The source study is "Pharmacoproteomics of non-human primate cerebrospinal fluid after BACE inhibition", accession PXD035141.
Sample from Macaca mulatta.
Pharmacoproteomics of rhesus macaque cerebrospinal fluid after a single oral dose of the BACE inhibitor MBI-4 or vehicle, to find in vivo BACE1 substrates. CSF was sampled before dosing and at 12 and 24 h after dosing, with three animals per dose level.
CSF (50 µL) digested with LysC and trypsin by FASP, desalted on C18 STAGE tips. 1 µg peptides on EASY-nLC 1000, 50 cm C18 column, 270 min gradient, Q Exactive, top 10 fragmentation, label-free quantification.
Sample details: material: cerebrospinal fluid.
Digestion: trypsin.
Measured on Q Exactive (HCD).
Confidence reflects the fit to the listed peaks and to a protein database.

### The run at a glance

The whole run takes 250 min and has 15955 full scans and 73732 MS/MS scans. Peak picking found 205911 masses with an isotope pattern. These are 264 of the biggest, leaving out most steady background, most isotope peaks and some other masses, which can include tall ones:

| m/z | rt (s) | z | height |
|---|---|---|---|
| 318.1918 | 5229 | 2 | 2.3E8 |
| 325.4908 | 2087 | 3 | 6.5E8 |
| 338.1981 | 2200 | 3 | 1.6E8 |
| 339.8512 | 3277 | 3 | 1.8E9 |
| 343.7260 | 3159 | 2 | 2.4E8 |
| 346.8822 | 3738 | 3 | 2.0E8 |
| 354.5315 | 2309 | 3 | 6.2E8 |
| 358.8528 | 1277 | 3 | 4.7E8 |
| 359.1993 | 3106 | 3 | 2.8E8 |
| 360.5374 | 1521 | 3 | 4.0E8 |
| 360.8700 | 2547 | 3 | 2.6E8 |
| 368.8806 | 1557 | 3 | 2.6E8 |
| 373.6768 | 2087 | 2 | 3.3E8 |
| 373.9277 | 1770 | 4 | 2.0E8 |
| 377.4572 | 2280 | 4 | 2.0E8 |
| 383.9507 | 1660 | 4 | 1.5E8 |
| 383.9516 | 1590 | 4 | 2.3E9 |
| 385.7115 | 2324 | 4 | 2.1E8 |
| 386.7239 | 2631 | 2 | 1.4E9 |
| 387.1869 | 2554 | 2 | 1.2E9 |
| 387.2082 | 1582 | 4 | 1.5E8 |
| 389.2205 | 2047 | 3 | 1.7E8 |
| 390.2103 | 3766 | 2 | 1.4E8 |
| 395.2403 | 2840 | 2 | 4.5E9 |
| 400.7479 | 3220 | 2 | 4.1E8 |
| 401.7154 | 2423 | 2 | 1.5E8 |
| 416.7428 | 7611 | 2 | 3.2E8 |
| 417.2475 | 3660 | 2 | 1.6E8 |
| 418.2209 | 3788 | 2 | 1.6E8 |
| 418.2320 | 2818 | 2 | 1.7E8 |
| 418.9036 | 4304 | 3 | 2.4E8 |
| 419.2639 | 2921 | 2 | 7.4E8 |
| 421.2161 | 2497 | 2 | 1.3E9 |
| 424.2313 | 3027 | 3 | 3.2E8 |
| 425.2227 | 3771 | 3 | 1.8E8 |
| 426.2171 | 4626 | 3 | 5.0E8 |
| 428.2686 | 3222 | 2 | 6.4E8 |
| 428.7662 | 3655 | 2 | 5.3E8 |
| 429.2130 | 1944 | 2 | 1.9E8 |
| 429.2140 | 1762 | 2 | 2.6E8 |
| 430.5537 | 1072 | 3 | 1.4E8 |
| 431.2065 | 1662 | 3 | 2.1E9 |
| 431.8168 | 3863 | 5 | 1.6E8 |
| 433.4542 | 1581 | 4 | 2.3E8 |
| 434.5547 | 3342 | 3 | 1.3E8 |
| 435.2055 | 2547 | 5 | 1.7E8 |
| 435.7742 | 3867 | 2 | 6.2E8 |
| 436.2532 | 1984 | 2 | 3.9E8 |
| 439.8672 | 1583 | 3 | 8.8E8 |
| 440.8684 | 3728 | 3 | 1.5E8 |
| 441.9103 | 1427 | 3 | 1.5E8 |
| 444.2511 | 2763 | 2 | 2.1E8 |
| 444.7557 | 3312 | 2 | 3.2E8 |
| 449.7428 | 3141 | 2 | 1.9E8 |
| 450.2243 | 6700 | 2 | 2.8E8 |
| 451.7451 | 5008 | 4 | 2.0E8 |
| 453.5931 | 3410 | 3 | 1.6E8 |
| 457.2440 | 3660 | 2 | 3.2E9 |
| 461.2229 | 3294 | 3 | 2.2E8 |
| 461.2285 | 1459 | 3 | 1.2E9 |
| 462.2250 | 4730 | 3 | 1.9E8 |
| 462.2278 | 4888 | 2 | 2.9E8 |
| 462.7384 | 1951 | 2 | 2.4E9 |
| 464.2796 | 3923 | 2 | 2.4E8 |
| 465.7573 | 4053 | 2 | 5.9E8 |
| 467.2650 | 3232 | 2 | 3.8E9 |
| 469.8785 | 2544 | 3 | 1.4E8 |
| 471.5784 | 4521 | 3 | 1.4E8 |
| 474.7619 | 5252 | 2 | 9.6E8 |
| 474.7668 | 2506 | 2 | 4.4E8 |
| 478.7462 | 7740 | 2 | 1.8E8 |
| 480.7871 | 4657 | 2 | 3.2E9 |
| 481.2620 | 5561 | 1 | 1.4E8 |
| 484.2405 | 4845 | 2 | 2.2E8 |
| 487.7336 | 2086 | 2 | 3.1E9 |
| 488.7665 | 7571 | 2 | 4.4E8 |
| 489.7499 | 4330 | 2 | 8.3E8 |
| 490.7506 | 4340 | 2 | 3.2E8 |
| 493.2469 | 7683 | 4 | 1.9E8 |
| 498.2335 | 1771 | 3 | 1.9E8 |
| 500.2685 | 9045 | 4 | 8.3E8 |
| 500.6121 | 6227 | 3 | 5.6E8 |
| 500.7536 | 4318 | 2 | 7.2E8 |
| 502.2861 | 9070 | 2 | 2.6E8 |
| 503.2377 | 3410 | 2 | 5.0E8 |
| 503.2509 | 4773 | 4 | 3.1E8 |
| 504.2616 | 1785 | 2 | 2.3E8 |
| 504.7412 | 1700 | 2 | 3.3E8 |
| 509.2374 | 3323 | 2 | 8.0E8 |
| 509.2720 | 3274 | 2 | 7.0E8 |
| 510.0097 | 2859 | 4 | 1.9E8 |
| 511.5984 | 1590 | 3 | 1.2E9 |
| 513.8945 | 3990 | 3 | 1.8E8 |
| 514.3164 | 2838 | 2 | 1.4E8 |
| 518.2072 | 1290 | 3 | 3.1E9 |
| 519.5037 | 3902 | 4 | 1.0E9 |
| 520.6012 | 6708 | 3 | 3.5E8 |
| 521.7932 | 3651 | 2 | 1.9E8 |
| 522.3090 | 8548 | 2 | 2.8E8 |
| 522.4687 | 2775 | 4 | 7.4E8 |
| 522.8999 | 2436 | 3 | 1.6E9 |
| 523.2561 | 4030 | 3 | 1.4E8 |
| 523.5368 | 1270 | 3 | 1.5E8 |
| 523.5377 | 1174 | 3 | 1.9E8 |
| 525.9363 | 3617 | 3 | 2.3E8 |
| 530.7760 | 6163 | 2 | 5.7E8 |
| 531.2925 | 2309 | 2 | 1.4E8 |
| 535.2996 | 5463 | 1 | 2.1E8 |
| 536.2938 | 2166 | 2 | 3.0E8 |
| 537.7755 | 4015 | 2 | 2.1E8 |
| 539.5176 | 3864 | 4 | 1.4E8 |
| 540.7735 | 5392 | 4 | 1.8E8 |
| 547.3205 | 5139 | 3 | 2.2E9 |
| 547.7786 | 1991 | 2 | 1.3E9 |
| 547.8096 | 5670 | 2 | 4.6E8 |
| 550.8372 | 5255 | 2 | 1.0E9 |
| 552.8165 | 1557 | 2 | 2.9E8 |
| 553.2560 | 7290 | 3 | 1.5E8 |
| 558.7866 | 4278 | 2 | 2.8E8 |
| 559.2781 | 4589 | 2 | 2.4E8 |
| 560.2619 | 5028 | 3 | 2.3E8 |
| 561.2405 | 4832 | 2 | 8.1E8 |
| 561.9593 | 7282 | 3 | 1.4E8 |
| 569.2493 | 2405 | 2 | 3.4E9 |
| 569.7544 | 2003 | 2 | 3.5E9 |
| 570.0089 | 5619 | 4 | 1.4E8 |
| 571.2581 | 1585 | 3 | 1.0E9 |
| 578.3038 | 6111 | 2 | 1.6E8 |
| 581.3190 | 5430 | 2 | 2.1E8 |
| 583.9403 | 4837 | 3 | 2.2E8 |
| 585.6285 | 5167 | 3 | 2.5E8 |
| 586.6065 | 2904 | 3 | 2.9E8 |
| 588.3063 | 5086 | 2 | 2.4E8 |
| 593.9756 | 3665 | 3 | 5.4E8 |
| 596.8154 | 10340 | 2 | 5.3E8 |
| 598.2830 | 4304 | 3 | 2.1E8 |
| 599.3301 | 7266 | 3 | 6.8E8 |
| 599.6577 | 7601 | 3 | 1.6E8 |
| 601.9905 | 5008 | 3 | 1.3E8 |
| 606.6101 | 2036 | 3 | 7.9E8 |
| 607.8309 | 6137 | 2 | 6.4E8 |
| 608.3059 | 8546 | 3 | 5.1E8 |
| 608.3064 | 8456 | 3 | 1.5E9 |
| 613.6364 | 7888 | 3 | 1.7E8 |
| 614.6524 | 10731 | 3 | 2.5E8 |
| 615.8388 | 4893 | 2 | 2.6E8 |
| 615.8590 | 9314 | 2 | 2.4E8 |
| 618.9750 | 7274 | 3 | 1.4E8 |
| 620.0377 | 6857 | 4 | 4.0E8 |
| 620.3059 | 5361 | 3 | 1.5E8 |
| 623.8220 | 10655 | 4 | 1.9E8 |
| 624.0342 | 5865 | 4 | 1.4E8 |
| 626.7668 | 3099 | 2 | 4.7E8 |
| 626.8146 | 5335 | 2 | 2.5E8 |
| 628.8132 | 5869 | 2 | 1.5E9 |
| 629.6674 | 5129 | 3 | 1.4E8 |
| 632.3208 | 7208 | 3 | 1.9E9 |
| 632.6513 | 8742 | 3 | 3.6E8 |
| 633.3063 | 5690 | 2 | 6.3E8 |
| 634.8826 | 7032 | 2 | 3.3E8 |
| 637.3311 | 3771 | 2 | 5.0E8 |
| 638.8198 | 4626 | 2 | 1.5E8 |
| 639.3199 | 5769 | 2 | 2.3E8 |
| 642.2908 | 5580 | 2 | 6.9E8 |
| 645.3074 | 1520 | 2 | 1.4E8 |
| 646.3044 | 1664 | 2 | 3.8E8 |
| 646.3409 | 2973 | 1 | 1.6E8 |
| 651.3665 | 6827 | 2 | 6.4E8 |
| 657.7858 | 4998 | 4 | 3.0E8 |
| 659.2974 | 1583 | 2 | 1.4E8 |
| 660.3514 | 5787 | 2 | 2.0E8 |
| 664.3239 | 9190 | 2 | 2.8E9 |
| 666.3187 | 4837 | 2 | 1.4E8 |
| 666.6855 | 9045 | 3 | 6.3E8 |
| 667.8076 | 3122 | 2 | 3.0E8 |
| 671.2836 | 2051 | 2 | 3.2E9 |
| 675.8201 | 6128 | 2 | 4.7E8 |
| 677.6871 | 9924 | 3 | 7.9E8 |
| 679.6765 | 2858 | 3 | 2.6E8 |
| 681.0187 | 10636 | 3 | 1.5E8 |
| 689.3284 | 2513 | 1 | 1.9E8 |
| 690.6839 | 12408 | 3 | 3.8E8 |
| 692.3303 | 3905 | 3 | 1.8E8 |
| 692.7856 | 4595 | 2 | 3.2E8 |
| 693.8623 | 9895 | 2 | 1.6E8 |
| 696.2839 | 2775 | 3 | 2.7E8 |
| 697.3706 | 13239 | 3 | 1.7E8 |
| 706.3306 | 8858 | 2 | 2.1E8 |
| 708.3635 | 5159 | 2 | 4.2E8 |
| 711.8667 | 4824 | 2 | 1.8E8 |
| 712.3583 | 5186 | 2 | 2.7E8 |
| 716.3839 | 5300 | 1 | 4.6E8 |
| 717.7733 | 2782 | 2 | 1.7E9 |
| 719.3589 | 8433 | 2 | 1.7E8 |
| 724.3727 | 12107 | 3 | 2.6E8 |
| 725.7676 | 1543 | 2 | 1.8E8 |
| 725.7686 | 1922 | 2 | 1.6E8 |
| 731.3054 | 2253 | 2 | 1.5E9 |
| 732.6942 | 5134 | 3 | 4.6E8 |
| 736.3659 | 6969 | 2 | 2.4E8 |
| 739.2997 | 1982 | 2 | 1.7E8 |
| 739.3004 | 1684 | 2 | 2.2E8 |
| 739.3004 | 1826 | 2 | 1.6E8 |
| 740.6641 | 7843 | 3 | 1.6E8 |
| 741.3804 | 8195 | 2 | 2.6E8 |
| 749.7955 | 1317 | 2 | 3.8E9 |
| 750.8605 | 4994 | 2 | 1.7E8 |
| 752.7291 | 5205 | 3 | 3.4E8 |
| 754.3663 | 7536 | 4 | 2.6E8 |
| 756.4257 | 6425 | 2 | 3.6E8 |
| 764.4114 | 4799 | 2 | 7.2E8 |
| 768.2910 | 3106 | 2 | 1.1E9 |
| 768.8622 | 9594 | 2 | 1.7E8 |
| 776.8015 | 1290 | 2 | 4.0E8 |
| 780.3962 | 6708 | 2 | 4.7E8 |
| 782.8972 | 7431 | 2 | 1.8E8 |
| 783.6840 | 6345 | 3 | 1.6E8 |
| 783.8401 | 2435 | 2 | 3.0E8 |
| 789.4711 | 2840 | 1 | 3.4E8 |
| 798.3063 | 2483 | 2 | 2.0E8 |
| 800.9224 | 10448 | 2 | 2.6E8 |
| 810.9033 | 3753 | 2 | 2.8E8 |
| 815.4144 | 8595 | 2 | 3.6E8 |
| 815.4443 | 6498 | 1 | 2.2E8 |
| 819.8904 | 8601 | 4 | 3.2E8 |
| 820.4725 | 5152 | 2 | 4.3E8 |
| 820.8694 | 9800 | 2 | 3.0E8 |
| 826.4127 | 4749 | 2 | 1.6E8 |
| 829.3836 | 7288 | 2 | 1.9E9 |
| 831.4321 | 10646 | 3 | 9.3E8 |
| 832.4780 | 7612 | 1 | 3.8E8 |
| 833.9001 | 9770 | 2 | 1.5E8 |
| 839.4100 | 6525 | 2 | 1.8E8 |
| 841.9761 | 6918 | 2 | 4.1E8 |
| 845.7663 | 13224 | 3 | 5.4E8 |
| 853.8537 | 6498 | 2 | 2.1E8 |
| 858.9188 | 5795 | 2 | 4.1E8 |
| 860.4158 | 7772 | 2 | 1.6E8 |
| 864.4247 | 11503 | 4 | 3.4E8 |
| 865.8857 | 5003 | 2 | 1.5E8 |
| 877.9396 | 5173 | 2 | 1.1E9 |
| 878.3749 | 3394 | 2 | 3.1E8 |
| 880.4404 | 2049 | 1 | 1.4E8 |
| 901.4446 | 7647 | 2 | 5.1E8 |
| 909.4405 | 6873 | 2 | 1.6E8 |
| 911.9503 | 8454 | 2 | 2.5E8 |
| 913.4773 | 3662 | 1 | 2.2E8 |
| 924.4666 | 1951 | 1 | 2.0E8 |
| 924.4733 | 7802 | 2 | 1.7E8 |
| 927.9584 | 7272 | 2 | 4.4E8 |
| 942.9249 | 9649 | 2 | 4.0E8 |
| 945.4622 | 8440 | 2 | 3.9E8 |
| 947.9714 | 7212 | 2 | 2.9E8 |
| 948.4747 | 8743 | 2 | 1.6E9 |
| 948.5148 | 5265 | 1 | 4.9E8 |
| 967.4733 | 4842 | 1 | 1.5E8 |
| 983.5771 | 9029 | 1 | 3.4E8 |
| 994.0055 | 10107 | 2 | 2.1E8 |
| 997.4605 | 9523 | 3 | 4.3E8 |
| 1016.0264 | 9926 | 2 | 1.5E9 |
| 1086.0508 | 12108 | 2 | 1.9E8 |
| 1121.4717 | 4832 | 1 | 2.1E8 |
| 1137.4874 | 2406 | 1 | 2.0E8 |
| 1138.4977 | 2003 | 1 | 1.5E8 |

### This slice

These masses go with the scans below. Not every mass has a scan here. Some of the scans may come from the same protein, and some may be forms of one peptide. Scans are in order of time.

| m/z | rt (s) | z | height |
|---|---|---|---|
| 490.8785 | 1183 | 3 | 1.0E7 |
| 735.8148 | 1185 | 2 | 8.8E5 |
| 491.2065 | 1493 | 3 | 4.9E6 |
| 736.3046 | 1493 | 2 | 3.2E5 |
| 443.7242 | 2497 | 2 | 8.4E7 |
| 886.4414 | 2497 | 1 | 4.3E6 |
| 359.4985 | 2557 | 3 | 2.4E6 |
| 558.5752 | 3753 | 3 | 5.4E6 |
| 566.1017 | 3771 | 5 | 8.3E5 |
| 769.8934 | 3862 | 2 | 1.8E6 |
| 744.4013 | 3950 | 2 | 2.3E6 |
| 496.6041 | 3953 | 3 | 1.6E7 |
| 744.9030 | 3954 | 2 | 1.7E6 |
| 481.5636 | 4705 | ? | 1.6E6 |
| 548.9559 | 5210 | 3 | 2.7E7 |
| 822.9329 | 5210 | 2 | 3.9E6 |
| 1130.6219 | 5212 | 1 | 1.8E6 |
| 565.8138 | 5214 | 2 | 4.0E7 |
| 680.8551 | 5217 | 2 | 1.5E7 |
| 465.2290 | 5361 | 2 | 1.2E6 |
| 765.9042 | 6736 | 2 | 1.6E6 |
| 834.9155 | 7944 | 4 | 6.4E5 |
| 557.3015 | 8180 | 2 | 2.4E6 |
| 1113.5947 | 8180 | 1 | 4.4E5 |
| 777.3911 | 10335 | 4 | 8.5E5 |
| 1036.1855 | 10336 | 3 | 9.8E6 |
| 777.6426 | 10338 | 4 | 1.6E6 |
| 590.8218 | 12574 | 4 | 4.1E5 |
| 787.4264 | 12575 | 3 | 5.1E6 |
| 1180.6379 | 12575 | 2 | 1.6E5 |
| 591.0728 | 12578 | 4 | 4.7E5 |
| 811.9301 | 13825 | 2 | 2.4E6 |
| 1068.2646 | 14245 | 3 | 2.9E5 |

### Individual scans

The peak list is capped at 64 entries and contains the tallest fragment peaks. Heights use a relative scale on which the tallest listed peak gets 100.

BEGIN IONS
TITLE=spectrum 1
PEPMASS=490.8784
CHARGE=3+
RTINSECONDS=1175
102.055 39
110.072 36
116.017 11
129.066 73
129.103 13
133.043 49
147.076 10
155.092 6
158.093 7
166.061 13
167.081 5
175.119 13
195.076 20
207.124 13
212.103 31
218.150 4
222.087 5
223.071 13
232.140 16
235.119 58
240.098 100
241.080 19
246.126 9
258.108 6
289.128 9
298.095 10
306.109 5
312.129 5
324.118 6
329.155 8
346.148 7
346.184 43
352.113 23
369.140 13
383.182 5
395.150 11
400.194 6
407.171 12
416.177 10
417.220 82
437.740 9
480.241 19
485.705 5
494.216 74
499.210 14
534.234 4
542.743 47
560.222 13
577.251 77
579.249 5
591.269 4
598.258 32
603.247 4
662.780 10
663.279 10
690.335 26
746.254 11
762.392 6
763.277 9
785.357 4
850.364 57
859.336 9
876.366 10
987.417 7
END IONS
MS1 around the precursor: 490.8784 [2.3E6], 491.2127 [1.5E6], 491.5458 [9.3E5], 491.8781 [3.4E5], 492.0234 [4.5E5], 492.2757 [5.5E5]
Fragment matches: 175.119: y1 +R | 232.140: y2 +G | 346.184: y3 +N | 417.220: y4 +A | 577.251: y5 +C[Carbamidomethyl] | 289.128: y5++ | 690.335: y6 +I | 850.364: y7 +C[Carbamidomethyl] | 987.417: y8 +H | 494.216: y8++ | 542.743: y9++ +P | 258.108: b2 +EQ | 158.093: y1-NH3 | 329.155: y3-NH3 | 400.194: y4-NH3 | 560.222: y5-NH3 | 485.705: y8-NH3++ | 534.234: y9-NH3++ | 598.258: y10-H2O++ | 662.780: y11-NH3++ | 240.098: b2-H2O | 241.080: b2-NH3 | 369.140: b3-H2O | 603.247: b5-H2O | 763.277: b6-H2O | 876.366: b7-H2O | 102.055: a1 | 207.124: PH-CO internal | 235.119: PH internal | 298.095: HC[Carbamidomethyl] internal | 395.150: PHC[Carbamidomethyl] internal | 110.072: imm H | 133.043: imm C(cam) | 663.279: y11-NH3++ isotope
ID: EQEPHC[Carbamidomethyl]IC[Carbamidomethyl]ANGR
Estimated confidence: high
Protein: Alpha-2-macroglobulin (A2M, I0FKF5)

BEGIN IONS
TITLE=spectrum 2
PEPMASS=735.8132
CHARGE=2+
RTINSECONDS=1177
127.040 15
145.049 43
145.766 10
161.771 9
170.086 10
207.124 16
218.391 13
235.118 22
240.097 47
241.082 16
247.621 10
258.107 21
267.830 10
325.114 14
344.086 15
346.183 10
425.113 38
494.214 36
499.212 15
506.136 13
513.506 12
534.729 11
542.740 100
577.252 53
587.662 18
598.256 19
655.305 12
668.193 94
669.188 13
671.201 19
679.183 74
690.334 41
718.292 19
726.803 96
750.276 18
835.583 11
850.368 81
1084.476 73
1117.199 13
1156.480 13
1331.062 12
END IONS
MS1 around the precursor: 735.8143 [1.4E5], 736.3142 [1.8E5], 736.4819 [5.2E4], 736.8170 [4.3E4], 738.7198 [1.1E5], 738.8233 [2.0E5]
Same neutral mass as scan 1, at another charge and at about the same time. The peaks in common include scan 1's b2, y3, y5, y6, y7, y8++ and y9++.
Fragment matches: 346.183: y3 +NGR | 577.252: y5 +C[Carbamidomethyl]A | 690.334: y6 +I | 850.368: y7 +C[Carbamidomethyl] | 494.214: y8++ +H | 1084.476: y9 +P | 542.740: y9++ | 258.107: b2 +EQ | 598.256: y10-H2O++ | 240.097: b2-H2O | 241.082: b2-NH3 | 726.803: precursor-H2O++ | 207.124: PH-CO internal | 235.118: PH internal
ID: EQEPHC[Carbamidomethyl]IC[Carbamidomethyl]ANGR
Estimated confidence: high
Protein: Alpha-2-macroglobulin (A2M, I0FKF5)

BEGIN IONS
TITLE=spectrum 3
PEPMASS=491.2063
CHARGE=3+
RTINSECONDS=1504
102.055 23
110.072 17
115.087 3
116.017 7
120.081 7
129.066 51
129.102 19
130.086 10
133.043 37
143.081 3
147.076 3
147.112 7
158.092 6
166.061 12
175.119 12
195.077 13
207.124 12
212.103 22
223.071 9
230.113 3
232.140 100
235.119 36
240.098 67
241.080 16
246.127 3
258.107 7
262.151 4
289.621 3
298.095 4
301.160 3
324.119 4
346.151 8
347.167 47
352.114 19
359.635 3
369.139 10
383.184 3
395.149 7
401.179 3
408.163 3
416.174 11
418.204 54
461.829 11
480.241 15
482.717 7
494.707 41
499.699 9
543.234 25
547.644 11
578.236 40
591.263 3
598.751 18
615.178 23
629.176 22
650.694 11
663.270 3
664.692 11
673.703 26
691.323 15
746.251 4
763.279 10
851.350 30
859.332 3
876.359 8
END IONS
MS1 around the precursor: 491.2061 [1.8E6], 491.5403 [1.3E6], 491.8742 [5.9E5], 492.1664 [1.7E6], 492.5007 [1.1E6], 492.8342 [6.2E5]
Against scan 1, this peptide measures about 0.98 Da heavier. Shared peaks include that scan's b2, y1 and y2. Moved by the same mass, divided by the ion's charge: scan 1's y3 to 347.167, y4 to 418.204, y5 to 578.236, y5++ to 289.621, y6 to 691.323.
Fragment matches: 175.119: y1 +R | 232.140: y2 +G | 347.167: y3 +N[Deamidated] | 418.204: y4 +A | 578.236: y5 +C[Carbamidomethyl] | 289.621: y5++ | 691.323: y6 +I | 851.350: y7 +C[Carbamidomethyl] | 494.707: y8++ +H | 543.234: y9++ +P | 258.107: b2 +EQ | 158.092: y1-NH3 | 401.179: y4-NH3 | 598.751: y10-H2O++ | 663.270: y11-NH3++ | 240.098: b2-H2O | 241.080: b2-NH3 | 369.139: b3-H2O | 763.279: b6-H2O | 876.359: b7-H2O | 102.055: a1 | 230.113: a2 | 207.124: PH-CO internal | 235.119: PH internal | 298.095: HC[Carbamidomethyl] internal | 395.149: PHC[Carbamidomethyl] internal | 110.072: imm H | 133.043: imm C(cam)
ID: EQEPHC[Carbamidomethyl]IC[Carbamidomethyl]AN[Deamidated]GR
Estimated confidence: high
Protein: Alpha-2-macroglobulin (A2M, I0FKF5)

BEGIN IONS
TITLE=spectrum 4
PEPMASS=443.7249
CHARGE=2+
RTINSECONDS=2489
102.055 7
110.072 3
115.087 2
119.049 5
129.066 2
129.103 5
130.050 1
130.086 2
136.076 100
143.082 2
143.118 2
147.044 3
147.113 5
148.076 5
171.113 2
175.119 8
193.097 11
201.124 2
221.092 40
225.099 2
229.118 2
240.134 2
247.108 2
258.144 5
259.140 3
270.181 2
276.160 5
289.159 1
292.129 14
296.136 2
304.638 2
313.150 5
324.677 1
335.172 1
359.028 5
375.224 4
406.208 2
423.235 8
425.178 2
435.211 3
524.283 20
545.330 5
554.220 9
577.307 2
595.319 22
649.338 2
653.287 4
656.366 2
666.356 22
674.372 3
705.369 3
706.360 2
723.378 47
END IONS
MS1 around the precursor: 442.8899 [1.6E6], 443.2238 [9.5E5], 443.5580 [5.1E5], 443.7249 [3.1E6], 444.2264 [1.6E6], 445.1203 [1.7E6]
Fragment matches: 175.119: y1 +R | 423.235: y3 +FT | 524.283: y4 +T | 595.319: y5 +A | 666.356: y6 +A | 723.378: y7 +G | 221.092: b2 +YG | 292.129: b3 +A | 259.140: y2-NH3 | 406.208: y3-NH3 | 577.307: y5-H2O | 289.159: y5-H2O++ | 324.677: y6-H2O++ | 705.369: y7-H2O | 193.097: a2 | 435.211: precursor-NH3++ | 115.087: AA-CO internal | 129.066: GA internal | 143.082: AA internal | 136.076: imm Y
ID: YGAATFTR
Estimated confidence: high
Protein: Alpha-2-macroglobulin (A2M, I0FKF5)

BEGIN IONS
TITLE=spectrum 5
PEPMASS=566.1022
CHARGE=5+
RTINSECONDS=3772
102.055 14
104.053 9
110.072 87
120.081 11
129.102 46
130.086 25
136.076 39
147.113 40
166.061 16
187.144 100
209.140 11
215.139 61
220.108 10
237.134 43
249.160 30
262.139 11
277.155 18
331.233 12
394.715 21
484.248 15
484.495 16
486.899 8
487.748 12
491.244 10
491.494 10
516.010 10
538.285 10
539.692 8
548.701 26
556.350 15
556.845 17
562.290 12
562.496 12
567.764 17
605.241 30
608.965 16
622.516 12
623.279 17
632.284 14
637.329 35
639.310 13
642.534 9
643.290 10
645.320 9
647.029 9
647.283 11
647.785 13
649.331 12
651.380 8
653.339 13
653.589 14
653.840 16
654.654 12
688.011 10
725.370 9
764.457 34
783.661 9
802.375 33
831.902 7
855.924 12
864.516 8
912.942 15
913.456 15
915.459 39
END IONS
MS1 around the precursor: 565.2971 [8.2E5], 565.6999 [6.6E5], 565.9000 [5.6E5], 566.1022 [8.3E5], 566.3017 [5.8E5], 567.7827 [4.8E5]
Fragment matches: 147.113: y1 +K | 262.139: y2 +D | 538.285: y4 +YL | 651.380: y5 +I | 764.457: y6 +L | 215.139: b2 +TL | 855.924: b15++ | 912.942: b16++ +N | 608.965: b16+++ | 654.654: b17+++ +H | 725.370: b19+++ +VL | 129.102: y1-H2O | 130.086: y1-NH3 | 187.144: a2 | 562.290: precursor-NH3^5 | 102.055: imm E | 110.072: imm H | 136.076: imm Y
ID: TLERSNHVSRTEVSNNHVLIYLDK via the M+2 peak
Estimated confidence: fairly high
Protein: Alpha-2-macroglobulin (A2M, I0FKF5)

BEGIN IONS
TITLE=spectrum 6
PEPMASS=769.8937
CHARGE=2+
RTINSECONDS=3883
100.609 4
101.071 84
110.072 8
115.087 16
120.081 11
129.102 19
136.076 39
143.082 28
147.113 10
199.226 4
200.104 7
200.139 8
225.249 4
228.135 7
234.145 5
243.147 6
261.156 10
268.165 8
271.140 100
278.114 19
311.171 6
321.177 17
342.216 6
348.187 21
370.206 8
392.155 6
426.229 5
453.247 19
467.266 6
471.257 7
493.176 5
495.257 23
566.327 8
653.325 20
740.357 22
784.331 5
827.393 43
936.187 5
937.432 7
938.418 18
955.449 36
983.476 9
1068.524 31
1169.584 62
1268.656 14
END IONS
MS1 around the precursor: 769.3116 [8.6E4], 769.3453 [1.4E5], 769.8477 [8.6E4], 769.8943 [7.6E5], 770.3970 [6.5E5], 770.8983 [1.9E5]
Fragment matches: 147.113: y1 +K | 261.156: y2 +N | 348.187: y3 +S | 495.257: y4 +F | 653.325: y6 +GT | 740.357: y7 +S | 827.393: y8 +S | 955.449: y9 +Q | 1068.524: y10 +I | 1169.584: y11 +T | 1268.656: y12 +V | 143.082: b2 +AA | 271.140: b3 +Q | 370.206: b4 +V | 471.257: b5 +T | 129.102: y1-H2O | 937.432: y9-H2O | 938.418: y9-NH3 | 453.247: b5-H2O | 566.327: b6-H2O | 115.087: a2 | 243.147: a3 | 342.216: a4 | 200.104: AQ internal | 200.139: QV-CO internal | 228.135: QV internal | 101.071: imm Q | 120.081: imm F
ID: AAQVTIQSSGTFSNK
Estimated confidence: high
Protein: Alpha-2-macroglobulin (A2M, I0FKF5)

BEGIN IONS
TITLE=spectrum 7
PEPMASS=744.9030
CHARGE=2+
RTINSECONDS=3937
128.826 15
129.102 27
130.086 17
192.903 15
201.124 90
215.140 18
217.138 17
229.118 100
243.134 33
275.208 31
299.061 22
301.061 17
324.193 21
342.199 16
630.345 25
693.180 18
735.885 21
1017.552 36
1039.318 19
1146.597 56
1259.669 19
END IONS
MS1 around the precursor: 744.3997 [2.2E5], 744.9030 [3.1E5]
Fragment matches: 275.208: y2 +KK | 1017.552: y9 | 1146.597: y10 +E | 1259.669: y11 +L | 630.345: y11++ | 229.118: b2 +EV | 342.199: b3 +L | 129.102: y1-H2O | 130.086: y1-NH3 | 324.193: b3-H2O | 201.124: a2 | 735.885: precursor-NH3++ | 215.140: LE-CO internal | 243.134: LE internal
ID: EVLESLNEEAVKK via the M+1 peak
Estimated confidence: fairly high
Protein: Alpha-2-macroglobulin (A2M, I0FKF5)

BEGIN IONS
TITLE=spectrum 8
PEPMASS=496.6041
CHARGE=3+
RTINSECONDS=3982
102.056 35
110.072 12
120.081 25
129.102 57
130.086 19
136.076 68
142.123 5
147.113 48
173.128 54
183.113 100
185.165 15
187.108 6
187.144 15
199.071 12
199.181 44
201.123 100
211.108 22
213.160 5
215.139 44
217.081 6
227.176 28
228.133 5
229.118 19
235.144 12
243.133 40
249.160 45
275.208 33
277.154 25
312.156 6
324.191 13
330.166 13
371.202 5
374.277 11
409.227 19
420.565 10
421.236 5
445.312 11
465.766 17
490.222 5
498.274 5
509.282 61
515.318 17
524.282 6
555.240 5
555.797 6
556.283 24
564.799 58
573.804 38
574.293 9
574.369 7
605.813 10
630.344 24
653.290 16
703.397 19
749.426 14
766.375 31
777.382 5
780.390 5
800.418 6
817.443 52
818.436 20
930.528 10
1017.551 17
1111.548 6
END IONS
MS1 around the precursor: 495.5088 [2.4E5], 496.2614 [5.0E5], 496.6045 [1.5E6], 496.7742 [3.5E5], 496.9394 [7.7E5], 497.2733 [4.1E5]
Fragment matches: 147.113: y1 +K | 275.208: y2 +K | 374.277: y3 +V | 445.312: y4 +A | 703.397: y6 +EE | 817.443: y7 +N | 409.227: y7++ | 930.528: y8 +L | 465.766: y8++ | 1017.551: y9 +S | 509.282: y9++ | 573.804: y10++ +E | 630.344: y11++ +L | 420.565: y11+++ | 229.118: b2 +EV | 129.102: y1-H2O | 130.086: y1-NH3 | 800.418: y7-NH3 | 564.799: y10-H2O++ | 211.108: b2-H2O | 324.191: b3-H2O | 102.056: a1 | 201.123: a2 | 185.165: VL-CO internal | 199.071: ES-H2O internal | 213.160: VL internal | 215.139: LE-CO internal | 217.081: ES internal | 228.133: LN internal | 243.133: LE internal | 312.156: LES-H2O internal | 330.166: LES internal
ID: EVLESLNEEAVKK
Estimated confidence: high
Protein: Alpha-2-macroglobulin (A2M, I0FKF5)

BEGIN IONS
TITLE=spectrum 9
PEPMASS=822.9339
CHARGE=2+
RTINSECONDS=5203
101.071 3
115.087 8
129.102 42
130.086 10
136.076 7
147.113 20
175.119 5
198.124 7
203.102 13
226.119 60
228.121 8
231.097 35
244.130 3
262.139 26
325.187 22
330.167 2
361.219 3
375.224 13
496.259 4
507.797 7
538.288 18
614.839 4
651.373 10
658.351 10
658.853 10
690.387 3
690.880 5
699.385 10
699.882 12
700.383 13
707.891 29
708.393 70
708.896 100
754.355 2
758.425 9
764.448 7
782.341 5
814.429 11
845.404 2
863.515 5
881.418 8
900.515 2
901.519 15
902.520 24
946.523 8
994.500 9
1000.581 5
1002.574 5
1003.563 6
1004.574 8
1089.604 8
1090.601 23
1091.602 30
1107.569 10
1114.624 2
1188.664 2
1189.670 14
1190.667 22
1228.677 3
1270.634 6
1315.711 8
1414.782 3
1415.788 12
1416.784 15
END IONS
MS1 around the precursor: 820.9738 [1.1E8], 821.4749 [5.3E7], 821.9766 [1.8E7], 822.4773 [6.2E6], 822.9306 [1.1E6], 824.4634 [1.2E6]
Fragment matches: 147.113: y1 +K | 262.139: y2 +D | 375.224: y3 +L | 538.288: y4 +Y | 651.373: y5 +I | 764.448: y6 +L | 863.515: y7 +V | 1000.581: y8 +H | 1114.624: y9 +N | 1228.677: y10 +N | 614.839: y10++ | 1315.711: y11 +S | 658.351: y11++ | 1414.782: y12 +V | 707.891: y12++ | 231.097: b2 +TE | 330.167: b3 +V | 782.341: b7 | 881.418: b8 +V | 994.500: b9 +L | 1107.569: b10 +I | 1270.634: b11 +Y | 129.102: y1-H2O | 130.086: y1-NH3 | 244.130: y2-H2O | 699.385: y12-NH3++ | 203.102: a2 | 814.429: precursor-NH3++ | 136.076: imm Y | 658.853: y11++ isotope | 699.882: y12-NH3++ isotope | 700.383: y12-NH3++ 2nd isotope
ID: TEVSNNHVLIYLDK
Estimated confidence: high
Protein: Alpha-2-macroglobulin (A2M, I0FKF5)

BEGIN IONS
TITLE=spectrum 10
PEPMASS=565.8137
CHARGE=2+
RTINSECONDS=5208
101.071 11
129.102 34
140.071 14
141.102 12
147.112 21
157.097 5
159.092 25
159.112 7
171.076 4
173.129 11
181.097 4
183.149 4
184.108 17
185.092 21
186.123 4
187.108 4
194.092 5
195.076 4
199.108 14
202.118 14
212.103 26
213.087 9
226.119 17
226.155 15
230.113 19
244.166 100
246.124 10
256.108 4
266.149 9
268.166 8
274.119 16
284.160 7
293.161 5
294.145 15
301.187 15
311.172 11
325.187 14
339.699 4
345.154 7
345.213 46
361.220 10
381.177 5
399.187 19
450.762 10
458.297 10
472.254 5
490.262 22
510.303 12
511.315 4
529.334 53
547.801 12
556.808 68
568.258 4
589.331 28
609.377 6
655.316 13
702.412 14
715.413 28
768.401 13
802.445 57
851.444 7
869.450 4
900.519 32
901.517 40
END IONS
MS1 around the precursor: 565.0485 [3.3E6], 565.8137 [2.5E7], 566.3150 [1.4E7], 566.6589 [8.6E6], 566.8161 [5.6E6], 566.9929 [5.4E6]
Fragment matches: 147.112: y1 +K | 244.166: y2 +P | 345.213: y3 +T | 458.297: y4 +I | 529.334: y5 +A | 715.413: y6 +W | 802.445: y7 +S | 901.517: y8 +V | 230.113: b2 +QT | 129.102: y1-H2O | 226.155: y2-H2O | 212.103: b2-H2O | 213.087: b2-NH3 | 311.172: b3-H2O | 399.187: b4-NH3 | 655.316: b6-H2O | 768.401: b7-H2O | 869.450: b8-H2O | 101.071: a1 | 202.118: a2 | 301.187: a3 | 556.808: precursor-H2O++ | 159.112: VS-CO internal | 181.097: TP-H2O internal | 187.108: VS internal | 199.108: TP internal | 246.124: SW-CO internal | 256.108: SW-H2O internal | 274.119: SW internal | 345.154: SWA internal | 472.254: WAIT internal | 159.092: imm W
ID: QTVSWAITPK
Estimated confidence: high
Protein: Alpha-2-macroglobulin (A2M, I0FKF5)

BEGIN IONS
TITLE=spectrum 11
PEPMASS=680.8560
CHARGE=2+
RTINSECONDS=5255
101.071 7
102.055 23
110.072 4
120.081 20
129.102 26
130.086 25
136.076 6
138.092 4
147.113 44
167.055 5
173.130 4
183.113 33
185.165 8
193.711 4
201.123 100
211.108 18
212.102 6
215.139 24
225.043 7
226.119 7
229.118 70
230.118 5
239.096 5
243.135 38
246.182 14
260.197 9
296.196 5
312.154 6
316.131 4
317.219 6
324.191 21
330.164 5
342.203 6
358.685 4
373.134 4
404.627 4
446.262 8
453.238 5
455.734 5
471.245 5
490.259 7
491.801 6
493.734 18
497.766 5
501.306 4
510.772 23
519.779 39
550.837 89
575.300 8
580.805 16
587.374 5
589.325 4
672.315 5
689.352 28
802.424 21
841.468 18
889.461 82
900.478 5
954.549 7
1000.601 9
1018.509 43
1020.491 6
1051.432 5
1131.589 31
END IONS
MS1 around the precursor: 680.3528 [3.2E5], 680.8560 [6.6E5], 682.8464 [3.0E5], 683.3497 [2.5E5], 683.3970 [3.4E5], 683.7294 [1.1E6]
Fragment matches: 147.113: y1 +K | 246.182: y2 +V | 317.219: y3 +A | 446.262: y4 +E | 575.300: y5 +E | 689.352: y6 +N | 802.424: y7 +L | 889.461: y8 +S | 1018.509: y9 +E | 1131.589: y10 +L | 229.118: b2 +EV | 342.203: b3 +L | 471.245: b4 +E | 129.102: y1-H2O | 130.086: y1-NH3 | 672.315: y6-NH3 | 211.108: b2-H2O | 324.191: b3-H2O | 453.238: b4-H2O | 102.055: a1 | 201.123: a2 | 215.139: LE-CO internal | 243.135: LE internal | 312.154: LES-H2O internal | 330.164: LES internal | 373.134: NEE internal
ID: EVLESLNEEAVK via the M+1 peak
Estimated confidence: high
Protein: Alpha-2-macroglobulin (A2M, I0FKF5)

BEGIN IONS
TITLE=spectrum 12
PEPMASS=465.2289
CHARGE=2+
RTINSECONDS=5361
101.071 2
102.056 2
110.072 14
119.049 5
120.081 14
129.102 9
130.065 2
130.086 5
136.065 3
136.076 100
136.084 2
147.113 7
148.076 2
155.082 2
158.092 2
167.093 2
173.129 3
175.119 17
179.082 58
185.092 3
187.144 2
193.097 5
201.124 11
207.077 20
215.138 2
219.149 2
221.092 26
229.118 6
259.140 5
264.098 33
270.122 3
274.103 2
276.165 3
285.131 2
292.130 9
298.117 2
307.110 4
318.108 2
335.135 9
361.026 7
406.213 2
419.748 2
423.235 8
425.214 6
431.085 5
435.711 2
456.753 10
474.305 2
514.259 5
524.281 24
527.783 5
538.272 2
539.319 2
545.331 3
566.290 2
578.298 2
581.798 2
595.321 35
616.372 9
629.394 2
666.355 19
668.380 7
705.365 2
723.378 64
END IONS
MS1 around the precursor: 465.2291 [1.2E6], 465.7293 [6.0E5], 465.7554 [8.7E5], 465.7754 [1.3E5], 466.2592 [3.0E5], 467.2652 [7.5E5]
Relative to scan 4, the neutral mass is about 43.01 Da heavier. Recurring here: scan 4's y1, y3, y4, y5, y6 and y7. Moved by the same mass: that scan's b2 to 264.098, b3 to 335.135.
Fragment matches: 175.119: y1 +R | 276.165: y2 +T | 423.235: y3 +F | 524.281: y4 +T | 595.321: y5 +A | 666.355: y6 +A | 723.378: y7 +G | 207.077: b1 +[Carbamyl]-Y | 264.098: b2 +G | 335.135: b3 +A | 158.092: y1-NH3 | 259.140: y2-NH3 | 578.298: y5-NH3 | 705.365: y7-H2O | 179.082: a1 | 120.081: imm F | 136.076: imm Y
ID: [Carbamyl]-YGAATFTR
Estimated confidence: fairly high
Protein: Alpha-2-macroglobulin (A2M, I0FKF5)

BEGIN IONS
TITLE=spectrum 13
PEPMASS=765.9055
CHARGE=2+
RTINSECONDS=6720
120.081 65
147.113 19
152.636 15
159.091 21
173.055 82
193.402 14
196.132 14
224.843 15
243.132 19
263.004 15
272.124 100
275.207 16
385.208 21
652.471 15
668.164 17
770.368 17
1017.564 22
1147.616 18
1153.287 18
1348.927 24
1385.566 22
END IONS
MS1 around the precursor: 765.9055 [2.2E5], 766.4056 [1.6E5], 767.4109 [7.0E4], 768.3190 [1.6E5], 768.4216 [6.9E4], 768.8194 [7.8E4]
Against scan 8, the neutral mass is about 43.01 Da heavier. The peaks in common include scan 8's y1, y2 and y9. Moved by the same mass: that scan's b2 to 272.124.
Fragment matches: 147.113: y1 +K | 275.207: y2 +K | 1017.564: y9 | 173.055: b1 +[Carbamyl]-E | 272.124: b2 +V | 385.208: b3 +L | 243.132: LE internal
ID: [Carbamyl]-EVLESLNEEAVKK
Estimated confidence: fairly high
Protein: Alpha-2-macroglobulin (A2M, I0FKF5)

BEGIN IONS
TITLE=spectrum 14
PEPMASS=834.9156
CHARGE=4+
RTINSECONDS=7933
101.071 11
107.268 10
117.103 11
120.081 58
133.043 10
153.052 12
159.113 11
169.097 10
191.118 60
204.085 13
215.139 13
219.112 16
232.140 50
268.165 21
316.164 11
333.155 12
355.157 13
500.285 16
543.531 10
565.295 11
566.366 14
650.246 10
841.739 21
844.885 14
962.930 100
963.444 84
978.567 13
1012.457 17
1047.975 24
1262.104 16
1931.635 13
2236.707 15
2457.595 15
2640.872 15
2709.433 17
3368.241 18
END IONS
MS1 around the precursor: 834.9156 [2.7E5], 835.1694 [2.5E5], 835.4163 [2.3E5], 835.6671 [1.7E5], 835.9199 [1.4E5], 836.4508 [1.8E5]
Fragment matches: 232.140: y2 +GR | 962.930: y16++ | 1012.457: y17++ +V | 1047.975: y18++ +A | 1262.104: y22++ | 841.739: y22+++ | 169.097: b2-H2O | 268.165: b3-H2O | 159.113: a2 | 191.118: AF-CO internal | 219.112: AF internal | 316.164: PAF internal | 355.157: QEP internal | 500.285: PAFLA internal | 101.071: imm Q | 120.081: imm F | 133.043: imm C(cam)
ID: VSVQLEASPAFLAVPVEKEQEPHC[Carbamidomethyl]IC[Carbamidomethyl]AN[Deamidated]GR
Estimated confidence: low
Protein: Alpha-2-macroglobulin (A2M, I0FKF5), if the peptide is right

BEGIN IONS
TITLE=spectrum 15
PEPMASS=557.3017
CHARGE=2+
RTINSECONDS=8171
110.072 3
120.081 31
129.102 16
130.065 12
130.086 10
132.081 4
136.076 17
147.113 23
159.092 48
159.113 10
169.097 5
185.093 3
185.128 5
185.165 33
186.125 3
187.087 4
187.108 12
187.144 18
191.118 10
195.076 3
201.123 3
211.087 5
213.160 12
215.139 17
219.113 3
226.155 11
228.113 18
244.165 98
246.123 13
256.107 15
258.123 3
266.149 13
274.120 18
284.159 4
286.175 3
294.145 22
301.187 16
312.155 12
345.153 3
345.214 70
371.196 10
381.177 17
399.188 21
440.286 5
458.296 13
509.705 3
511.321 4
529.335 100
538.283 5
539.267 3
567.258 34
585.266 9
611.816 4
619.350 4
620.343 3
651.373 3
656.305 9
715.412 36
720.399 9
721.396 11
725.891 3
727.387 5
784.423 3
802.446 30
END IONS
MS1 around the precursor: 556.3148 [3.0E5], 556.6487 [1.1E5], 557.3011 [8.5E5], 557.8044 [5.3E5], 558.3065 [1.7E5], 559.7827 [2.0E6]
Compared with scan 10, this peptide measures about 17.02 Da lighter. Shared peaks include that scan's y1, y2, y3, y4, y5, y6 and y7.
Fragment matches: 147.113: y1 +K | 244.165: y2 +P | 345.214: y3 +T | 458.296: y4 +I | 529.335: y5 +A | 715.412: y6 +W | 802.446: y7 +S | 312.155: b3 +[Gln->pyro-Glu]-QTV | 399.188: b4 +S | 585.266: b5 +W | 656.305: b6 +A | 129.102: y1-H2O | 130.086: y1-NH3 | 226.155: y2-H2O | 440.286: y4-H2O | 511.321: y5-H2O | 195.076: b2-H2O | 294.145: b3-H2O | 381.177: b4-H2O | 567.258: b5-H2O | 185.093: a2 | 284.159: a3 | 159.113: VS-CO internal | 169.097: VS-H2O internal | 185.128: AI internal | 187.108: VS internal | 187.144: IT-CO internal | 201.123: TV internal | 215.139: IT internal | 246.123: SW-CO internal | 256.107: SW-H2O internal | 258.123: WA internal | 274.120: SW internal | 286.175: AIT internal | 159.092: imm W
ID: [Gln->pyro-Glu]-QTVSWAITPK
Estimated confidence: high
Protein: Alpha-2-macroglobulin (A2M, I0FKF5)

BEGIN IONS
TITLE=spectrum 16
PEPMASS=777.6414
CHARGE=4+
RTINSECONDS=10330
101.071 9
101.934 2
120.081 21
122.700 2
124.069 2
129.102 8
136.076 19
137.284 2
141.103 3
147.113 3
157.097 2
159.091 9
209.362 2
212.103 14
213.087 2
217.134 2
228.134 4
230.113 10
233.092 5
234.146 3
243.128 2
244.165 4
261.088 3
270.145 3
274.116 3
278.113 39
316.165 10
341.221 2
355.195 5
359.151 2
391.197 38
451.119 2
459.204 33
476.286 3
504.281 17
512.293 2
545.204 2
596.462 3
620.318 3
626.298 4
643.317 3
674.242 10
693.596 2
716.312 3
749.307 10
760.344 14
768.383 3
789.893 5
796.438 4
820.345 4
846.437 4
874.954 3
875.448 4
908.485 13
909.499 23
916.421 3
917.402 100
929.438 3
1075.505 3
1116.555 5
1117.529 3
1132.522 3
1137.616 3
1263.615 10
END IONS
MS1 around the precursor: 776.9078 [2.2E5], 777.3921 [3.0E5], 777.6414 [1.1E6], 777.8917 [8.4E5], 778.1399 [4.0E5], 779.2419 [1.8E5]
Fragment matches: 147.113: y1 +K | 244.165: y2 +P | 749.307: y6 | 820.345: y7 +A | 917.402: y8 +P | 459.204: y8++ | 278.113: b2 +YN | 391.197: b3 +I | 504.281: b4 +L | 1116.555: b9 | 1263.615: b10 +F | 789.893: b13++ +PFA | 846.437: b14++ +L | 874.954: b15++ +G | 129.102: y1-H2O | 355.195: y3-H2O | 261.088: b2-NH3 | 476.286: a4 | 157.097: GV internal | 212.103: QT-H2O internal | 228.134: NI internal | 230.113: QT internal | 270.145: PAT internal | 316.165: PFA internal | 545.204: PATC[Carbamidomethyl]D internal | 674.242: PATC[Carbamidomethyl]DE internal | 101.071: imm Q | 120.081: imm F | 136.076: imm Y | 875.448: b15++ isotope
ID: YNILPEKEEFPFALGVQTLPATC[Carbamidomethyl]DEPK via the M+1 peak
Estimated confidence: high
Protein: Alpha-2-macroglobulin (A2M, I0FKF5)

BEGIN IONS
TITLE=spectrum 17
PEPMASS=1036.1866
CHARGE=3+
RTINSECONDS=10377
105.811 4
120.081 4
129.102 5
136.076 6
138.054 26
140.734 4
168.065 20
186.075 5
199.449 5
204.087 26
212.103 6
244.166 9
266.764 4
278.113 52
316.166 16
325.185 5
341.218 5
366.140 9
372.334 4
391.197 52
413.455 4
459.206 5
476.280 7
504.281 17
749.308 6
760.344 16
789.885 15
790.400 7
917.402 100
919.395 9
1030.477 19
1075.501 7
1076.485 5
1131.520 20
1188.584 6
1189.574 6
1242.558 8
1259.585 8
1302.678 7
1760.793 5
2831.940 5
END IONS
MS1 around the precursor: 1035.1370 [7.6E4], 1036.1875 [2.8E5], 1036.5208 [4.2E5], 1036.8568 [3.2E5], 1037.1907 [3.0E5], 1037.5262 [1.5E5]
Fragment matches: 244.166: y2 +PK | 749.308: y6 | 917.402: y8 +PA | 459.206: y8++ | 1030.477: y9 +L | 1131.520: y10 +T | 1259.585: y11 +Q | 278.113: b2 +YN | 391.197: b3 +I | 504.281: b4 +L | 789.885: b13++ | 129.102: y1-H2O | 1242.558: y11-NH3 | 316.166: PFA internal | 341.218: NIL internal | 760.344: PEKEEF internal | 120.081: imm F | 136.076: imm Y
ID: YNILPEKEEFPFALGVQTLPATC[Carbamidomethyl]DEPK
Estimated confidence: fairly high
Protein: Alpha-2-macroglobulin (A2M, I0FKF5)

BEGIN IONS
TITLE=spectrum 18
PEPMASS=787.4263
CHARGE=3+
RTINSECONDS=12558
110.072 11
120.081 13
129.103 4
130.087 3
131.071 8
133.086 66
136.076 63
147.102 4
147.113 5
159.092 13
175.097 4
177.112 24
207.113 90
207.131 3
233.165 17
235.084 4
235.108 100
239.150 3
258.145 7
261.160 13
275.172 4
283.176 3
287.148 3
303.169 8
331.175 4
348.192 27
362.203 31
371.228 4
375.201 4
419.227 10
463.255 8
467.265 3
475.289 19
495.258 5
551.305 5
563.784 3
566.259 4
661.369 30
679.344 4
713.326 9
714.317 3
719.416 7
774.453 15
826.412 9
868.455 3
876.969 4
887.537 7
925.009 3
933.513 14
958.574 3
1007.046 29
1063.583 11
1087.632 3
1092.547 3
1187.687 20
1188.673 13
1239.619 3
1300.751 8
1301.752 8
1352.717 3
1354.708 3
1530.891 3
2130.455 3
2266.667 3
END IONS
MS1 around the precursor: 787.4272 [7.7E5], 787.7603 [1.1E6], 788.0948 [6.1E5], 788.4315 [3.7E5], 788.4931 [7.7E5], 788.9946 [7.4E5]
Fragment matches: 147.113: y1 +K | 275.172: y2 +Q | 362.203: y3 +S | 475.289: y4 +L | 661.369: y5 +W | 774.453: y6 +I | 887.537: y7 +L | 958.574: y8 +A | 1187.687: y10 +TQ | 719.416: y12++ +HI | 876.969: y15++ +DEA | 933.513: y16++ +I | 1007.046: y17++ +F | 1063.583: y18++ +I | 235.108: b2 +AY | 348.192: b3 +I | 495.258: b4 +F | 129.103: y1-H2O | 130.087: y1-NH3 | 258.145: y2-NH3 | 868.455: y15-NH3++ | 207.113: a2 | 467.265: a4 | 233.165: IF-CO internal | 261.160: IF internal | 110.072: imm H | 120.081: imm F | 136.076: imm Y | 159.092: imm W
ID: AYIFIDEAHITQALIWLSQK
Estimated confidence: high
Protein: Alpha-2-macroglobulin (A2M, I0FKF5)

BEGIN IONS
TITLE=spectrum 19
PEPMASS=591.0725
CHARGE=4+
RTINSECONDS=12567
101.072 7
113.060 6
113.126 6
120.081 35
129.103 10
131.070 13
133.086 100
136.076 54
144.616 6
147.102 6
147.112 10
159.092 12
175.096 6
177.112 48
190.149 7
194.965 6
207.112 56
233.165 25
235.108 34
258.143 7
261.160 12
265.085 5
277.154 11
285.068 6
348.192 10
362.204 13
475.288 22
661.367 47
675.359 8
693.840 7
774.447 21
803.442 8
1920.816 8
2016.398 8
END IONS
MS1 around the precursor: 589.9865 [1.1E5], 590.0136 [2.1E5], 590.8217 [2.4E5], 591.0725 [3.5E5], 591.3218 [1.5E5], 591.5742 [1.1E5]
Fragment matches: 147.112: y1 +K | 362.204: y3 +SQ | 475.288: y4 +L | 661.367: y5 +W | 774.447: y6 +I | 235.108: b2 +AY | 348.192: b3 +I | 129.103: y1-H2O | 258.143: y2-NH3 | 207.112: a2 | 233.165: IF-CO internal | 261.160: IF internal | 277.154: YI internal | 101.072: imm Q | 120.081: imm F | 136.076: imm Y | 159.092: imm W
ID: AYIFIDEAHITQALIWLSQK via the M+1 peak
Estimated confidence: fairly high
Protein: Alpha-2-macroglobulin (A2M, I0FKF5)

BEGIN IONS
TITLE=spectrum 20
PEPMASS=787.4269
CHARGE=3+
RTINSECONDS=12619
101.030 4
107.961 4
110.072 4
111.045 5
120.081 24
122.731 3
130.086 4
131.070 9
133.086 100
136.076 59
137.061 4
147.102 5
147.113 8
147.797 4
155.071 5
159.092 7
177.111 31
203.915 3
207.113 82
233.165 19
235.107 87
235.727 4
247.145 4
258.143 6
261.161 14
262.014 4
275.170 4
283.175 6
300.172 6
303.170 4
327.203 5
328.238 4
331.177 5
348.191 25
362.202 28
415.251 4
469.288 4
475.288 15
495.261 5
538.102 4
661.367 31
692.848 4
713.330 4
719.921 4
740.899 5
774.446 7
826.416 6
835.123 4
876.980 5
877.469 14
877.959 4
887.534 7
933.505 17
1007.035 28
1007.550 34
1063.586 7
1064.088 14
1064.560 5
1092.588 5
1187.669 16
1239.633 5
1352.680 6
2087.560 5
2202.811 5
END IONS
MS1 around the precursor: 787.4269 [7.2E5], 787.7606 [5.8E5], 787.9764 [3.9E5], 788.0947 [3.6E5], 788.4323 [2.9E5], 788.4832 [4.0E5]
The same precursor as scan 18. The peaks in common include that scan's y5, y6, y7, y10, y15++, y16++, y17++ and y18++.
Fragment matches: 147.113: y1 +K | 275.170: y2 +Q | 362.202: y3 +S | 475.288: y4 +L | 661.367: y5 +W | 774.446: y6 +I | 887.534: y7 +L | 1187.669: y10 +TQA | 876.980: y15++ | 933.505: y16++ +I | 1007.035: y17++ +F | 1063.586: y18++ +I | 235.107: b2 +AY | 348.191: b3 +I | 495.261: b4 +F | 130.086: y1-NH3 | 258.143: y2-NH3 | 692.848: b12-H2O++ | 207.113: a2 | 233.165: IF-CO internal | 261.161: IF internal | 300.172: IW internal | 110.072: imm H | 120.081: imm F | 136.076: imm Y | 159.092: imm W | 1064.088: y18++ isotope
ID: AYIFIDEAHITQALIWLSQK
Estimated confidence: high
Protein: Alpha-2-macroglobulin (A2M, I0FKF5)

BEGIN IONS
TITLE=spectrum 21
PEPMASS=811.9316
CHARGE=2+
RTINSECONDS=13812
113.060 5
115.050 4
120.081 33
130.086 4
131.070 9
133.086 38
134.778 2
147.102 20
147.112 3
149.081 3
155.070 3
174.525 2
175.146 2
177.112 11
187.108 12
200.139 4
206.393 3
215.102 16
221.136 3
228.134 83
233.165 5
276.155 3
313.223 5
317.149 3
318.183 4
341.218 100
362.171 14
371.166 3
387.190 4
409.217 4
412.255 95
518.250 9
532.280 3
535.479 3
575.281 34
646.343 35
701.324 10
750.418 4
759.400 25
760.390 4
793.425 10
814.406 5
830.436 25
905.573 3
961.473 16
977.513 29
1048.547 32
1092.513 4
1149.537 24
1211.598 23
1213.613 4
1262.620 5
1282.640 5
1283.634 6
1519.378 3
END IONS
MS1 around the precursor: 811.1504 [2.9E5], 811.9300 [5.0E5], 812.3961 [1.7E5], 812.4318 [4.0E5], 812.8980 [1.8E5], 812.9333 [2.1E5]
Fragment matches: 147.112: y1 +K | 276.155: y2 +E | 518.250: y4 +NQ | 575.281: y5 +G | 759.400: y7 +LA | 830.436: y8 +A | 977.513: y9 +F | 1048.547: y10 +A | 1211.598: y11 +Y | 1282.640: y12 +A | 115.050: b1 +[Carbamyl]-A | 228.134: b2 +L | 341.218: b3 +L | 412.255: b4 +A | 793.425: b7 +YAF | 130.086: y1-NH3 | 387.190: y3-NH3 | 200.139: a2 | 313.223: a3 | 371.166: AGNQ internal | 120.081: imm F | 1283.634: y12 isotope
ID: [Carbamyl]-ALLAYAFALAGNQEK
Estimated confidence: fairly high
Protein: Alpha-2-macroglobulin (A2M, I0FKF5)

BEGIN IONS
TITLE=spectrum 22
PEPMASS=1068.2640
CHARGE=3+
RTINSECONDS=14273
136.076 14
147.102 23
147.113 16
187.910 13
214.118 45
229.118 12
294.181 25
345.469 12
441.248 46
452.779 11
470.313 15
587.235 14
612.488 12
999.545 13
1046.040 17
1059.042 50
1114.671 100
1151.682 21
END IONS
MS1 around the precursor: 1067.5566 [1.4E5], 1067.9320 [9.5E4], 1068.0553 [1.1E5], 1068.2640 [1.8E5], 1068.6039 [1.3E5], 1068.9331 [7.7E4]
Fragment matches: 470.313: y4 | 452.779: y8++ | 1114.671: y10 +PL | 1151.682: y21++ | 214.118: b3 +GGV | 587.235: b6 +EDE | 229.118: VE internal | 136.076: imm Y
ID: GGVEDEVTLSAYITIALLEIPLPVTHPVVR via the M+1 peak
Estimated confidence: low
Protein: Alpha-2-macroglobulin (A2M, I0FKF5), if the peptide is right

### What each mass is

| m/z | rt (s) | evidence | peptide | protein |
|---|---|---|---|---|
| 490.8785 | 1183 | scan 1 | EQEPHC[Carbamidomethyl]IC[Carbamidomethyl]ANGR | A2M |
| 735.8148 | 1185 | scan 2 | EQEPHC[Carbamidomethyl]IC[Carbamidomethyl]ANGR | A2M |
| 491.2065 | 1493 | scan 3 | EQEPHC[Carbamidomethyl]IC[Carbamidomethyl]AN[Deamidated]GR | A2M |
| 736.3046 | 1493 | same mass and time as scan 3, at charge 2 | EQEPHC[Carbamidomethyl]IC[Carbamidomethyl]AN[Deamidated]GR | A2M |
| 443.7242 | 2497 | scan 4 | YGAATFTR | A2M |
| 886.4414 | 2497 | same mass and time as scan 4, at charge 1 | YGAATFTR | A2M |
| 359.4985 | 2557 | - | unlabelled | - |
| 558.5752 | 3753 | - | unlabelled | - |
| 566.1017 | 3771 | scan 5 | TLERSNHVSRTEVSNNHVLIYLDK via the M+2 peak | A2M |
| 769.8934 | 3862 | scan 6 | AAQVTIQSSGTFSNK | A2M |
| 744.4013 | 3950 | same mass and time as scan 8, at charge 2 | EVLESLNEEAVKK | A2M |
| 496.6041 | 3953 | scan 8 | EVLESLNEEAVKK | A2M |
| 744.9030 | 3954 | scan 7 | EVLESLNEEAVKK via the M+1 peak | A2M |
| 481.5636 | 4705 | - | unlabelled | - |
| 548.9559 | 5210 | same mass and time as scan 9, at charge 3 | TEVSNNHVLIYLDK | A2M |
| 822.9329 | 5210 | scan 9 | TEVSNNHVLIYLDK | A2M |
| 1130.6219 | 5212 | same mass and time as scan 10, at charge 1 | QTVSWAITPK | A2M |
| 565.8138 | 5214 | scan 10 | QTVSWAITPK | A2M |
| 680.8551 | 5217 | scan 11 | EVLESLNEEAVK via the M+1 peak | A2M |
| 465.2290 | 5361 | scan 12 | [Carbamyl]-YGAATFTR | A2M |
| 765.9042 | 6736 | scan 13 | [Carbamyl]-EVLESLNEEAVKK | A2M |
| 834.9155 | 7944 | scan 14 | VSVQLEASPAFLAVPVEKEQEPHC[Carbamidomethyl]IC[Carbamidomethyl]AN[Deamidated]GR (uncertain) | A2M, if the peptide is right |
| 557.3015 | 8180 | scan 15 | [Gln->pyro-Glu]-QTVSWAITPK | A2M |
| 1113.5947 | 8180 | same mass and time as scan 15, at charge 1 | [Gln->pyro-Glu]-QTVSWAITPK | A2M |
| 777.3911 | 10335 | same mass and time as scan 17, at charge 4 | YNILPEKEEFPFALGVQTLPATC[Carbamidomethyl]DEPK | A2M |
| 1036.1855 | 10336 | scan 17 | YNILPEKEEFPFALGVQTLPATC[Carbamidomethyl]DEPK | A2M |
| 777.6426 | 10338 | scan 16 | YNILPEKEEFPFALGVQTLPATC[Carbamidomethyl]DEPK via the M+1 peak | A2M |
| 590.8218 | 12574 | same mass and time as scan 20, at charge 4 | AYIFIDEAHITQALIWLSQK | A2M |
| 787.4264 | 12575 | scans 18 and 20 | AYIFIDEAHITQALIWLSQK | A2M |
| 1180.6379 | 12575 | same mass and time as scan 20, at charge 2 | AYIFIDEAHITQALIWLSQK | A2M |
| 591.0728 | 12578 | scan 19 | AYIFIDEAHITQALIWLSQK via the M+1 peak | A2M |
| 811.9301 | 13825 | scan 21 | [Carbamyl]-ALLAYAFALAGNQEK | A2M |
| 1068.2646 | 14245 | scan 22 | GGVEDEVTLSAYITIALLEIPLPVTHPVVR via the M+1 peak (uncertain) | A2M, if the peptide is right |

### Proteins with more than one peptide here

- Scans 1, 2, 3, 4, 5, 6, 7, 8, 9, 10, 11, 12, 13, 15, 16, 17, 18, 19, 20 and 21: 11 peptides of Alpha-2-macroglobulin (A2M, I0FKF5). These scans cover residues 842-863, 1054-1073, 1148-1162, 1165-1177, 1264-1271, 1275-1289, 1330-1356 and 1398-1421 of its 1474 residues. Scans 14 and 22 may belong here too.